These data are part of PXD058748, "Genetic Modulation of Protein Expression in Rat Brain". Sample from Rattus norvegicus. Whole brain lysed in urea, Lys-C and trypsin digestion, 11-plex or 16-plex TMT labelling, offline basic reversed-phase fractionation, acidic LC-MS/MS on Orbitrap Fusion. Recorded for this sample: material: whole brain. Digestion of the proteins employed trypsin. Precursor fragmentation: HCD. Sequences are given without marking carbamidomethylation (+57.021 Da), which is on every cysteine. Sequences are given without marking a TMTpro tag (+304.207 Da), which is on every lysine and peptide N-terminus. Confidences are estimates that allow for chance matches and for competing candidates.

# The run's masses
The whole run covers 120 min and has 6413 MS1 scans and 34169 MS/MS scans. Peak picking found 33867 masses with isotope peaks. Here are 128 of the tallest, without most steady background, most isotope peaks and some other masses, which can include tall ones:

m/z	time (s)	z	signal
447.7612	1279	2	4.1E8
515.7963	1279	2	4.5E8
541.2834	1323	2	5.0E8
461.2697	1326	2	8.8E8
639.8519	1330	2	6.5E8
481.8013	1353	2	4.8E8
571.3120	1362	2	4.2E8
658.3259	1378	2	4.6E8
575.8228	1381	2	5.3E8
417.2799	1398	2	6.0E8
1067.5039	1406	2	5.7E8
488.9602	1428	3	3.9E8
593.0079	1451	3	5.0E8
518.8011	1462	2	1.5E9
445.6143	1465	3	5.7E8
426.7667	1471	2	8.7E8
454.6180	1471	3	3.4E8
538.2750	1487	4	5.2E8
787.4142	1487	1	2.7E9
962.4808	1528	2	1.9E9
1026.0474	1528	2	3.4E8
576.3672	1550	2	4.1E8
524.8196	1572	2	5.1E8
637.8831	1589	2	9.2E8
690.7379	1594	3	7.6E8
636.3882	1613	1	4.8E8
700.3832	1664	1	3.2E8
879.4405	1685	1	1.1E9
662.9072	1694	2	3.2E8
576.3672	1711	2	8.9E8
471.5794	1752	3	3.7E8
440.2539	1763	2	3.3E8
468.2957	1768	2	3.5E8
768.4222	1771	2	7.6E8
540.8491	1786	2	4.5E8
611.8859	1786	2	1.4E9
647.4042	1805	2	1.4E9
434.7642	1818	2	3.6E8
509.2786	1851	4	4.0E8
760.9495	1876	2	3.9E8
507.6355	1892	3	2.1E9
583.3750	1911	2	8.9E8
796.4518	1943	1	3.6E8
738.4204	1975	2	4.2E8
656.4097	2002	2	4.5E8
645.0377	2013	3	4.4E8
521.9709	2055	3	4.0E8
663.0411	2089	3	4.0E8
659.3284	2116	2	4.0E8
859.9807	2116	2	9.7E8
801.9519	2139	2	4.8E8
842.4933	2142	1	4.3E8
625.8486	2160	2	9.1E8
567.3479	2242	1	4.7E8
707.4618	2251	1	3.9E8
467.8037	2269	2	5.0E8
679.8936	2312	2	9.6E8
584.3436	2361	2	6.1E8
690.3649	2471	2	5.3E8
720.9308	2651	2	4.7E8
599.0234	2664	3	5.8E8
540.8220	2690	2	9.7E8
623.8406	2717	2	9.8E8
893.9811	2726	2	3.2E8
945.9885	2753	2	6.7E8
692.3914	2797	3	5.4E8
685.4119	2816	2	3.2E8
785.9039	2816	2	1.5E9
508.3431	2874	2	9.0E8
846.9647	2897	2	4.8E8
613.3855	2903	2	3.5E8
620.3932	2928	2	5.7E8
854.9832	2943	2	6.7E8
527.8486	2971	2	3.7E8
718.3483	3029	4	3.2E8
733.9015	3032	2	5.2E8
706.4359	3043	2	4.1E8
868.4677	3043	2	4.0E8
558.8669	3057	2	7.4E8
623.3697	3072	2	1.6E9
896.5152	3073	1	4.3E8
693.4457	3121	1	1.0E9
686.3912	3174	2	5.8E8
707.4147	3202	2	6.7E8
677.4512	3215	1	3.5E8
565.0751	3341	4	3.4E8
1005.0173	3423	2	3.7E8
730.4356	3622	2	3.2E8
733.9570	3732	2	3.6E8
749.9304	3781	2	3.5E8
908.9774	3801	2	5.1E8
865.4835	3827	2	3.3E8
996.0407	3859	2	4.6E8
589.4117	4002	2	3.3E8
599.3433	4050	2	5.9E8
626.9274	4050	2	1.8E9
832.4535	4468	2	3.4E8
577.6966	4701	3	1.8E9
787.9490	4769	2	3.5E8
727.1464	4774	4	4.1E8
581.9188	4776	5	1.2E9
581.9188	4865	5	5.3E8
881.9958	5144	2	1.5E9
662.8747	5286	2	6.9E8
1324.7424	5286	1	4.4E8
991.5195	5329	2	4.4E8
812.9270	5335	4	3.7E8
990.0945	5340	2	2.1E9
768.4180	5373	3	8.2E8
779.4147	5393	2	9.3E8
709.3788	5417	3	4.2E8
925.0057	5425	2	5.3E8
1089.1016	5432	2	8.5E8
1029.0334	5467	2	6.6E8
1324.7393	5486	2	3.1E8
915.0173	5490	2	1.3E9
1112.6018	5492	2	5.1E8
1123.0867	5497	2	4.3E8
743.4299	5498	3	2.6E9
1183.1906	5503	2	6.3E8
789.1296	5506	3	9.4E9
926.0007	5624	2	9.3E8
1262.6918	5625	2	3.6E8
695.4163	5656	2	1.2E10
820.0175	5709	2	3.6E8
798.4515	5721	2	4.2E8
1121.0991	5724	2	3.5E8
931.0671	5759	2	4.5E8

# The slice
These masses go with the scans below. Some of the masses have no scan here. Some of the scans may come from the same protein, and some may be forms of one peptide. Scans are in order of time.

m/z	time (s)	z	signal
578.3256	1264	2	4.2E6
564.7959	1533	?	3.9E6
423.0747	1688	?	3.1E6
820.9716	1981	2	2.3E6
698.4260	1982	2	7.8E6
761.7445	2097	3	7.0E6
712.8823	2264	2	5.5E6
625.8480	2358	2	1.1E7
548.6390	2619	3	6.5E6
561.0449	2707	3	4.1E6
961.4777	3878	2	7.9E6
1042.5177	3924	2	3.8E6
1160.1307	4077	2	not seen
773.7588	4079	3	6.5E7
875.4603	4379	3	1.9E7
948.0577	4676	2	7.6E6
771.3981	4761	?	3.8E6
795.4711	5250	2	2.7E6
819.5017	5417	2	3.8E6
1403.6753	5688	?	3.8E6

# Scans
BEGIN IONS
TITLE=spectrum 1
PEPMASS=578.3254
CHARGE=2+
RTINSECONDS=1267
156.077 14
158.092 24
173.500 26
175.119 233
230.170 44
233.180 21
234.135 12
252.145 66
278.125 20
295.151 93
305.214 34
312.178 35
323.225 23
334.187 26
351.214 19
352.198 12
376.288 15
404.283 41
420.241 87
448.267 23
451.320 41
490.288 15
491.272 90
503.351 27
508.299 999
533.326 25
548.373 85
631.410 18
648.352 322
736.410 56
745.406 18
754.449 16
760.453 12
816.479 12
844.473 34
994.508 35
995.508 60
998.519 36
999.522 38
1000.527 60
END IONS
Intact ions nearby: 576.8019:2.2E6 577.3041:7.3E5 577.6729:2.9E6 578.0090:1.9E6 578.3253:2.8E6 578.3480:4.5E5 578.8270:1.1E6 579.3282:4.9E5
Labelled peaks: 508.299 = y4, 648.352 = b3, 175.119 = y1, 295.151 = y2-NH3, 491.272 = b6^2, 420.241 = b1, 736.410 = y6, 312.178 = y2, 844.473 = b5, 305.214 = whole tag, 334.187 = int(PVH), 533.326 = b2, 158.092 = y1-NH3, 745.406 = b4, 490.288 = y4-H2O, 816.479 = a5
Candidate: DIDPVHR
Confidence: 0.99
Protein: Phosphorylase b kinase regulatory subunit (Phkb, Q5RKH5)

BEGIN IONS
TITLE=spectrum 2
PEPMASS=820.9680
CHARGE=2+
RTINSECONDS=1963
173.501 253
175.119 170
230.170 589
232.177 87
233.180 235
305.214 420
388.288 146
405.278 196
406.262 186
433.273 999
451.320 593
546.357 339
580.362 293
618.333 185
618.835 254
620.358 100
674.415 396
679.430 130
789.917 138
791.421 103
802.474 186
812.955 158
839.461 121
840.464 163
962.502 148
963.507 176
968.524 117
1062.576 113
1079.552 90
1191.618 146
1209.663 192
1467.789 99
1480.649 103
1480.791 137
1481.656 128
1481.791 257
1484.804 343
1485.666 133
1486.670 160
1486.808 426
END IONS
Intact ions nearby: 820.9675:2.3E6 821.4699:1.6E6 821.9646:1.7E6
Labelled peaks: 433.273 = b1, 451.320 = y1, 305.214 = whole tag, 674.415 = b3, 546.357 = b2, 580.362 = y2, 405.278 = a1, 802.474 = b4, 963.507 = b5 13C, 962.502 = b5, 679.430 = y3, 839.461 = y4
Candidate: QLQQCVEK
Confidence: 0.99
Protein: RAS protein activator like 1 (Rasal1, D3ZHY9)

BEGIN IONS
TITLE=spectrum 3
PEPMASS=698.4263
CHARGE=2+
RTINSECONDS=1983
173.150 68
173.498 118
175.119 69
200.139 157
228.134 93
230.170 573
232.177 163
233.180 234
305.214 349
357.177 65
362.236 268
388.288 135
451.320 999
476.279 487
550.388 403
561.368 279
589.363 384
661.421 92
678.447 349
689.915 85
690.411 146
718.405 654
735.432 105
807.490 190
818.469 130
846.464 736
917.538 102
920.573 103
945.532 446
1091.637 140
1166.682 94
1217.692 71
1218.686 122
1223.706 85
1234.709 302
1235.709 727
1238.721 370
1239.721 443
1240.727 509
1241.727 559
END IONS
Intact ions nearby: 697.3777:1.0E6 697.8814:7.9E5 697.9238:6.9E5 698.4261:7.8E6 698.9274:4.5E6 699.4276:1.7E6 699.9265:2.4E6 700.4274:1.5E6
Labelled peaks: 451.320 = y1, 846.464 = b5, 718.405 = b4, 476.279 = b2, 945.532 = b6, 550.388 = y2, 589.363 = b3, 305.214 = whole tag, 678.447 = y3, 561.368 = a3, 362.236 = b1, 807.490 = y4, 200.139 = int(NL-CO), 690.411 = a4, 818.469 = a5, 920.573 = y5, 917.538 = a6, 228.134 = int(NL), 661.421 = y3-NH3, 689.915 = parent-NH3^2, 357.177 = int(NLE)
Candidate: GNLEQVK
Confidence: 0.99
Protein: Phosphorylase b kinase regulatory subunit (Phkb, Q5RKH5)

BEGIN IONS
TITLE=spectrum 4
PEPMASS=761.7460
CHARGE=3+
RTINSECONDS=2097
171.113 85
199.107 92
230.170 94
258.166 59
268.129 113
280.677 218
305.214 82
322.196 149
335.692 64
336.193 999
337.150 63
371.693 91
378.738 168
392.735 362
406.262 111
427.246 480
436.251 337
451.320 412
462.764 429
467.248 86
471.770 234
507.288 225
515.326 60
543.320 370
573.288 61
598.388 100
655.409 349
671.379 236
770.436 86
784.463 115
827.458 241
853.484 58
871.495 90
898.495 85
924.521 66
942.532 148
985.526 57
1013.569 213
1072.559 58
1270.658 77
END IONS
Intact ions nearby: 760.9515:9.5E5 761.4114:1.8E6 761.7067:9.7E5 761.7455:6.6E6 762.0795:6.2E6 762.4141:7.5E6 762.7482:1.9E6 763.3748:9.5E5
Labelled peaks: 336.193 = b3^2, 427.246 = b5-H2O^2, 462.764 = b6-H2O^2, 451.320 = y1, 543.320 = b2, 392.735 = b4^2, 655.409 = y3, 436.251 = b5^2, 827.458 = y5, 671.379 = b3, 471.770 = b6^2, 507.288 = b7^2, 1013.569 = b7, 942.532 = b6, 784.463 = b4, 406.262 = b1, 598.388 = y2, 199.107 = int(PT), 871.495 = b5, 770.436 = y4, 898.495 = y6, 171.113 = int(PT-CO), 305.214 = whole tag, 1270.658 = y10, 924.521 = b6-H2O, 515.326 = a2, 1072.559 = y8, 853.484 = b5-H2O, 985.526 = y7
Candidate: THQISAAPTSSAGDGFK
Confidence: 0.99
Protein: Sterol carrier protein 2 (Scp2, P11915)

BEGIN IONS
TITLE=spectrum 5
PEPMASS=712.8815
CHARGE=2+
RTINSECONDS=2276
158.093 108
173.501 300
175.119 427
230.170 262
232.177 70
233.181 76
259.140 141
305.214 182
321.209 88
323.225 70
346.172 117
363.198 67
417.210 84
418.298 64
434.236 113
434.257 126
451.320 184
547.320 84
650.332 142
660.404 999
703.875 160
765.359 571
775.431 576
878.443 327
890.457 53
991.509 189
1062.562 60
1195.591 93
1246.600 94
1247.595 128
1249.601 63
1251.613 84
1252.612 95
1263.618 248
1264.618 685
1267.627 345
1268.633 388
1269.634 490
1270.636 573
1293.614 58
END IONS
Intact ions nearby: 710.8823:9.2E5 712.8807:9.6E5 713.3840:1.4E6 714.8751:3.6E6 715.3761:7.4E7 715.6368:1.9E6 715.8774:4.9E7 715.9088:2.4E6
Labelled peaks: 660.404 = y6, 775.431 = y7, 765.359 = b4, 175.119 = y1, 878.443 = b5, 305.214 = whole tag, 703.875 = parent-H2O^2, 650.332 = b3, 259.140 = y2-NH3, 434.257 = b1, 346.172 = y3-NH3, 434.236 = y4, 158.093 = y1-NH3, 547.320 = y5, 417.210 = y4-NH3, 363.198 = y3, 1062.562 = b7, 890.457 = y8
Candidate: ETDDILASTR
Confidence: 0.99
Protein: Zinc transporter ZIP12 (Slc39a12, A0ABK0LAK9)

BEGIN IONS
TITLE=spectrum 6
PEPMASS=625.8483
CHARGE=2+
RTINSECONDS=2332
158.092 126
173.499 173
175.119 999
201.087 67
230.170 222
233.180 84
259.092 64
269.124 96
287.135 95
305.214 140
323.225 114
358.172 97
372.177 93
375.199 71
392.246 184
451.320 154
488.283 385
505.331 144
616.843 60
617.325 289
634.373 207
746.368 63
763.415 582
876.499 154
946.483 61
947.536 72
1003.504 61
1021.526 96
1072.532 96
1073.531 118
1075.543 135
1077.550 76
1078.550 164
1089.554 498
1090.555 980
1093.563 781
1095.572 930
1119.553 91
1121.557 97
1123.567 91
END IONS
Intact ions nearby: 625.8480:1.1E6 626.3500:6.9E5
Labelled peaks: 175.119 = y1, 763.415 = b4, 488.283 = y4, 617.325 = y5, 634.373 = b3, 392.246 = b1, 876.499 = b5, 505.331 = b2, 305.214 = whole tag, 158.092 = y1-NH3, 358.172 = y3-NH3, 287.135 = y2-NH3, 372.177 = int(IEE), 947.536 = b6, 375.199 = y3, 746.368 = y6, 616.843 = parent-H2O^2
Candidate: SIEEIAER
Confidence: 0.99
Protein: Interferon gamma inducible protein, isoform CRA_a (Ifi47, A6HDU9)

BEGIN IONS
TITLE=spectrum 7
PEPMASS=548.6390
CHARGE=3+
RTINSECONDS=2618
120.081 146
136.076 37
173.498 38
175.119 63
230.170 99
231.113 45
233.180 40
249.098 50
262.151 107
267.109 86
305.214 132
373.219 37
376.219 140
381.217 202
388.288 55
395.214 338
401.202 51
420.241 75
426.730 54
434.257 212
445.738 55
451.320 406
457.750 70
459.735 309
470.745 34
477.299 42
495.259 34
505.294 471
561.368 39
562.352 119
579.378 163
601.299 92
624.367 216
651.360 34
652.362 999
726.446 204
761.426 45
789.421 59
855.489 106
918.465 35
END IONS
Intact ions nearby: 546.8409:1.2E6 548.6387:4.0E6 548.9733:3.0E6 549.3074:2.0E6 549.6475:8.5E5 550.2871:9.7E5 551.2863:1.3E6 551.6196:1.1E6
Labelled peaks: 652.362 = b3, 505.294 = b2, 451.320 = y1, 395.214 = b4^2, 459.735 = b5^2, 624.367 = a3, 434.257 = b1, 726.446 = y3, 579.378 = y2, 120.081 = imm F, 305.214 = whole tag, 562.352 = y2-NH3, 855.489 = y4, 267.109 = int(HE), 789.421 = b4, 249.098 = int(HE-H2O), 761.426 = a4, 477.299 = a2, 561.368 = y2-H2O, 918.465 = b5
Candidate: EAFHEFQK
Confidence: 0.99
Protein: Phosphorylase b kinase regulatory subunit (Phkb, Q5RKH5)

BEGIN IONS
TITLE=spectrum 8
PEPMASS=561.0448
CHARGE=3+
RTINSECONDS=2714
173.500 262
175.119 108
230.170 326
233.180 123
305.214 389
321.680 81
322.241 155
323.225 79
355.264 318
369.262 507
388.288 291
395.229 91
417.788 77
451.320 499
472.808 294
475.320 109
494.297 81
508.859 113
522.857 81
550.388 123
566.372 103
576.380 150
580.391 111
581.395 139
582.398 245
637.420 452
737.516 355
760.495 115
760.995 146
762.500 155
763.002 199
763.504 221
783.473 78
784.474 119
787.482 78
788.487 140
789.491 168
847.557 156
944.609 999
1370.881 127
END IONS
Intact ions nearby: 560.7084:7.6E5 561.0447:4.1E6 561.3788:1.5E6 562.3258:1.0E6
Labelled peaks: 944.609 = y6, 369.262 = b1^2, 451.320 = y1, 305.214 = whole tag, 737.516 = b1, 472.808 = y6^2, 847.557 = y5, 550.388 = y2, 566.372 = b5^2, 395.229 = int(PLSP), 494.297 = int(PLSPV), 417.788 = b2^2
Candidate: KPLSPVK
Confidence: 0.70
Runners-up: KPLPSVK (confidence 0.20)
Protein: Exonuclease 1 (Exo1, A6JGC0), if the peptide is right

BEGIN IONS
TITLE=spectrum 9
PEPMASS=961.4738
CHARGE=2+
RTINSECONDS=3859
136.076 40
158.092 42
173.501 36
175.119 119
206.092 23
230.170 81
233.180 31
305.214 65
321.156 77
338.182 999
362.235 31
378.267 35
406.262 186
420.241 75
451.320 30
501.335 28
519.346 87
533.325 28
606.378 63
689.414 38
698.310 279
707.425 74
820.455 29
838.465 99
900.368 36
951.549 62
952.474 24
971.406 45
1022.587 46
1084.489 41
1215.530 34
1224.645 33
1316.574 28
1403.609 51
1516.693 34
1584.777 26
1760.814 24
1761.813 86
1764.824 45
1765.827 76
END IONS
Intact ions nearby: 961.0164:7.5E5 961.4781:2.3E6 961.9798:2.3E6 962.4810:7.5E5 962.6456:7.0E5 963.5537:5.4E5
Labelled peaks: 338.182 = y2, 698.310 = y6, 406.262 = b1, 175.119 = y1, 838.465 = b5, 519.346 = b2, 321.156 = y2-NH3, 707.425 = b4, 305.214 = whole tag, 606.378 = b3, 951.549 = b6, 1403.609 = y13, 1022.587 = b7, 971.406 = y9, 158.092 = y1-NH3, 1084.489 = y10, 136.076 = imm Y, 689.414 = b4-H2O, 900.368 = y8, 378.267 = a1, 1215.530 = y11, 1516.693 = y14, 1224.645 = b9, 820.455 = b5-H2O, 1316.574 = y12, 501.335 = b2-H2O, 1584.777 = b13, 952.474 = parent-H2O^2
Candidate: TLSTMIASDTSGDYR
Confidence: 0.99
Protein: Annexin (Anxa7, F7F6D1)

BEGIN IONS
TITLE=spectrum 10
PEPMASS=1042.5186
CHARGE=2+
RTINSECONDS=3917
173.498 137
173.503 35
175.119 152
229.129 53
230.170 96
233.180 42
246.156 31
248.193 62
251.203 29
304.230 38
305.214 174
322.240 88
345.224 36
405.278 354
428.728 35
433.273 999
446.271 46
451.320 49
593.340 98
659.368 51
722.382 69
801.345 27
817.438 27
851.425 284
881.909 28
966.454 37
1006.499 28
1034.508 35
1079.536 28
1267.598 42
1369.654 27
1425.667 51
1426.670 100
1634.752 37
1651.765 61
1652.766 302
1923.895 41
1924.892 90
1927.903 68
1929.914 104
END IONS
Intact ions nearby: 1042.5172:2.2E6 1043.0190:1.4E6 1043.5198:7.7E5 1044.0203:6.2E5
Labelled peaks: 433.273 = b1, 405.278 = a1, 851.425 = y7, 305.214 = whole tag, 175.119 = y1, 593.340 = y5, 722.382 = y6, 1651.765 = y15, 229.129 = y2-NH3, 1425.667 = y13, 659.368 = b3, 446.271 = y4, 1267.598 = y11, 966.454 = y8, 345.224 = y3, 246.156 = y2, 1079.536 = y9, 817.438 = b5
Candidate: QPEGTGMIDEEFTVAR
Confidence: 0.99
Protein: Kinesin-1 heavy chain (Kif5b, Q2PQA9)

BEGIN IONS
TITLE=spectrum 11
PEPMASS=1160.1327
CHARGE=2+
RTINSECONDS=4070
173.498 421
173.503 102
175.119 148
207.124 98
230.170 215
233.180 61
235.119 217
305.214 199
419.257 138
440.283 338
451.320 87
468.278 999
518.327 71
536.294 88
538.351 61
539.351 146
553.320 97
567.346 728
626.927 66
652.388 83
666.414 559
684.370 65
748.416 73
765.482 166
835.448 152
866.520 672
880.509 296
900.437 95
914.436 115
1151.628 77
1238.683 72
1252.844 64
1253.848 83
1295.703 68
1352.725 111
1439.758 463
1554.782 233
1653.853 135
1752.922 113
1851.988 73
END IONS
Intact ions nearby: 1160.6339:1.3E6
Labelled peaks: 468.278 = b1, 567.346 = b2, 866.520 = y7, 666.414 = b3, 1439.758 = y14, 440.283 = a1, 880.509 = b5, 1554.782 = y15, 305.214 = whole tag, 765.482 = b4, 175.119 = y1, 539.351 = a2, 1653.853 = y16, 1752.922 = y17, 1352.725 = y13, 553.320 = y4, 536.294 = y4-NH3, 652.388 = y5, 1151.628 = parent-NH3^2, 1851.988 = y18, 1238.683 = y11, 1295.703 = y12
Candidate: YVVVDSGGGTVDLTVHQIR
Confidence: 0.99
Protein: Heat shock 70 kDa protein 12A (Hspa12a, A0A8I6A691)

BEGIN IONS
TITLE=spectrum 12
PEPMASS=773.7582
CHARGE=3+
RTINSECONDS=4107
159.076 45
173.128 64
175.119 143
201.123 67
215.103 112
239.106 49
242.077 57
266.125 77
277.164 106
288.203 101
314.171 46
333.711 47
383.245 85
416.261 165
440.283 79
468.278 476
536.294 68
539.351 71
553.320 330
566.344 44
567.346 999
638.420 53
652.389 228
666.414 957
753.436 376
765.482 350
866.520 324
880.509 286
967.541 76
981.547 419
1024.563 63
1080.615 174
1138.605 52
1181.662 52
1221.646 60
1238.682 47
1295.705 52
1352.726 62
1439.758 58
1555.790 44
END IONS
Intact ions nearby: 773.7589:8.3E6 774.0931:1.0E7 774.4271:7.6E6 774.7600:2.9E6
Same neutral mass as scan 11, at another charge. Shared peaks include that scan's y1, y4, y5, y7, y11, y12, y13 and y14.
Labelled peaks: 567.346 = b2, 666.414 = b3, 468.278 = b1, 981.547 = y8, 753.436 = y6, 765.482 = b4, 553.320 = y4, 866.520 = y7, 880.509 = b5, 652.389 = y5, 1080.615 = y9, 416.261 = y3, 175.119 = y1, 215.103 = int(VD), 277.164 = y4^2, 288.203 = y2, 440.283 = a1, 266.125 = int(HQ), 967.541 = b6, 539.351 = a2, 536.294 = y4-NH3, 201.123 = int(TV), 173.128 = int(TV-CO), 1024.563 = b7, 1352.726 = y13, 1221.646 = b10-H2O, 1439.758 = y14, 638.420 = a3, 1181.662 = y10, 1138.605 = b9, 1295.705 = y12, 1238.682 = y11, 314.171 = int(VVD), 159.076 = int(GT)
Candidate: YVVVDSGGGTVDLTVHQIR
Confidence: 0.99
Protein: Heat shock 70 kDa protein 12A (Hspa12a, A0A8I6A691)

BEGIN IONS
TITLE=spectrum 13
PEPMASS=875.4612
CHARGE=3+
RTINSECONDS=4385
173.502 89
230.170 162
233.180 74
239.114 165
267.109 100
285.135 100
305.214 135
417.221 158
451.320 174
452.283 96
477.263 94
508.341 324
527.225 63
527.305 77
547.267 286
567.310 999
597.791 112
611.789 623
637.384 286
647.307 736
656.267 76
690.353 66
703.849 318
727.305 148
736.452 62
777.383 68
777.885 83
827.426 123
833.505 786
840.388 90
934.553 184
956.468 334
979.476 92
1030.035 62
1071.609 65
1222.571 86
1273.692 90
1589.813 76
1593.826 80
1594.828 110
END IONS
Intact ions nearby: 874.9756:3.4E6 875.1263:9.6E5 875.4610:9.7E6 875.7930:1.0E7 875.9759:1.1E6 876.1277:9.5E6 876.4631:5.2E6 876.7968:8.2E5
Labelled peaks: 567.310 = b2, 833.505 = y5, 647.307 = b8^2, 611.789 = b7^2, 956.468 = b5, 508.341 = y2, 703.849 = b9^2, 547.267 = b6^2, 637.384 = y3, 934.553 = y6, 451.320 = y1, 239.114 = int(HT), 727.305 = int(PYEHEA), 305.214 = whole tag, 827.426 = b4, 285.135 = int(FH), 267.109 = int(EH), 452.283 = b1, 1222.571 = b7, 777.885 = b10^2 13C, 527.305 = y7-H2O^2, 656.267 = int(PYEHE), 777.383 = b10^2, 1071.609 = y7, 527.225 = int(PYEH), 736.452 = y4
Candidate: FDPYEHEALFHTPVEGK
Confidence: 0.99
Protein: GrpE protein homolog 1, mitochondrial (Grpel1, P97576)

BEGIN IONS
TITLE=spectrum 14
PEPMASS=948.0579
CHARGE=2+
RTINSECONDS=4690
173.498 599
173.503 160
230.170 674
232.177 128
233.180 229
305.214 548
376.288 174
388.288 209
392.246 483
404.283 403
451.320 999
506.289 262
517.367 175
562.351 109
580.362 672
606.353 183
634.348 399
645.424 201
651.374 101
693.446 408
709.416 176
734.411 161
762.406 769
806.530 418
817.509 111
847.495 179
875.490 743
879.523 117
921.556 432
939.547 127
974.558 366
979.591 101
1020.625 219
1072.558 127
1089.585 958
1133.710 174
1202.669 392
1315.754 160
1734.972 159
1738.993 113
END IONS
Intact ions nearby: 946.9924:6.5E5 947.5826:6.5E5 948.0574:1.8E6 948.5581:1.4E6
Labelled peaks: 451.320 = y1, 1089.585 = b7, 762.406 = b4, 875.490 = b5, 580.362 = y2, 305.214 = whole tag, 392.246 = b1, 921.556 = y5, 806.530 = y4, 693.446 = y3, 634.348 = b3, 1202.669 = b8, 974.558 = b6, 506.289 = b2, 1020.625 = y6, 606.353 = a3, 847.495 = a5, 1133.710 = y7, 734.411 = a4, 1315.754 = b9, 939.547 = parent-NH3^2, 1072.558 = b7-NH3, 562.351 = y2-H2O
Candidate: SNQQLVDIIEK
Confidence: 0.99
Protein: Amine oxidase (Q7TP38)
Another precursor seems to contribute: VLQATVVAVGSGGK [z=2] - 517.367 = b2, 645.424 = b3, 709.416 = y5, 817.509 = b5, 879.523 = y7

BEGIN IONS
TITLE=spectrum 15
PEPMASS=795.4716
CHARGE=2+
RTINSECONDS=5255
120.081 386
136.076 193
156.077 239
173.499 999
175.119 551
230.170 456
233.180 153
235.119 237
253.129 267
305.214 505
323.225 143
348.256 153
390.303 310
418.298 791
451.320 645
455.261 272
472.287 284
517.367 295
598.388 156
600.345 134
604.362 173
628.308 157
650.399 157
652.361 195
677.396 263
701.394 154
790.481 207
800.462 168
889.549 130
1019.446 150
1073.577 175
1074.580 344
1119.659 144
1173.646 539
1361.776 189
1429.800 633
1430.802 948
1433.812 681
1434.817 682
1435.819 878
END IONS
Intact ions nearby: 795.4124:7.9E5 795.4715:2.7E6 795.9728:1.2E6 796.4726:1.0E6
Labelled peaks: 418.298 = b1, 175.119 = y1, 305.214 = whole tag, 390.303 = a1, 517.367 = b2, 472.287 = y4, 455.261 = y4-NH3, 677.396 = b3, 790.481 = b4, 1073.577 = y10, 800.462 = y8, 701.394 = y7, 600.345 = y6, 889.549 = b5
Candidate: LVCLVTGAPSIR
Confidence: 0.99
Protein: Aspartate--tRNA ligase, mitochondrial (Dars2, Q3KRD0)

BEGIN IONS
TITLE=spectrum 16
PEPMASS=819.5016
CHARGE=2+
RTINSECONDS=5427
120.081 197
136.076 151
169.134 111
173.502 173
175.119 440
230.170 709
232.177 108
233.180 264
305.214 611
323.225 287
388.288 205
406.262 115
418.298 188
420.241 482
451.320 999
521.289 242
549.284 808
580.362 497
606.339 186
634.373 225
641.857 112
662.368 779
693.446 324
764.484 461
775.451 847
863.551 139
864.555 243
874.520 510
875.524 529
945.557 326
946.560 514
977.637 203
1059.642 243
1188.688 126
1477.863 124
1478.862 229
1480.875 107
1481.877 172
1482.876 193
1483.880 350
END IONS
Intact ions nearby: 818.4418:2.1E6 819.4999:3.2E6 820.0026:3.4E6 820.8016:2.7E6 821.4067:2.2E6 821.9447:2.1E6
Labelled peaks: 451.320 = y1, 775.451 = b4, 549.284 = b2, 662.368 = b3, 305.214 = whole tag, 875.524 = b5 13C, 874.520 = b5, 580.362 = y2, 420.241 = b1, 764.484 = y4, 945.557 = b6, 693.446 = y3, 521.289 = a2, 634.373 = a3, 863.551 = y5
Candidate: DEILVALEK
Confidence: 0.99
Protein: Plexin-A1 (Plxna1, A0A8I6AGW9)

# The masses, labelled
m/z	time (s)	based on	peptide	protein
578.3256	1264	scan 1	DIDPVHR	Phkb
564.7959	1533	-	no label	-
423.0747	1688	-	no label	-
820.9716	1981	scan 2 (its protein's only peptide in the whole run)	QLQQCVEK	Rasal1 (rests on one peptide)
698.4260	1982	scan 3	GNLEQVK	Phkb
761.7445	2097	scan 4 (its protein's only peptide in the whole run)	THQISAAPTSSAGDGFK	Scp2 (rests on one peptide)
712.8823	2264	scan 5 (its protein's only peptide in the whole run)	ETDDILASTR	Slc39a12 (rests on one peptide)
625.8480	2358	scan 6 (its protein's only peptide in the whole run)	SIEEIAER	Ifi47 (rests on one peptide)
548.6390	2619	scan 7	EAFHEFQK	Phkb
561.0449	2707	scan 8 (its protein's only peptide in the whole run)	KPLSPVK (uncertain)	Exo1, if the peptide is right (rests on one peptide)
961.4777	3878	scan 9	TLSTMIASDTSGDYR	Anxa7
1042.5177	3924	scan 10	QPEGTGMIDEEFTVAR	Kif5b
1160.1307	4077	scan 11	YVVVDSGGGTVDLTVHQIR	Hspa12a
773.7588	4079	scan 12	YVVVDSGGGTVDLTVHQIR	Hspa12a
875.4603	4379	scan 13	FDPYEHEALFHTPVEGK	Grpel1
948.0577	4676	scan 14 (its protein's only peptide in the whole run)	SNQQLVDIIEK	Amine oxidase (Q7TP38) (rests on one peptide)
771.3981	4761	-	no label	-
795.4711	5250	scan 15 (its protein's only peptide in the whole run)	LVCLVTGAPSIR	Dars2 (rests on one peptide)
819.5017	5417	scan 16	DEILVALEK	Plxna1
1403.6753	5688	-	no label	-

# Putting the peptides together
- Scans 1, 3 and 7: 3 peptides of Phosphorylase b kinase regulatory subunit (Phkb, Q5RKH5). These scans cover residues 380-386, 463-469 and 1030-1037 of its 1100 residues.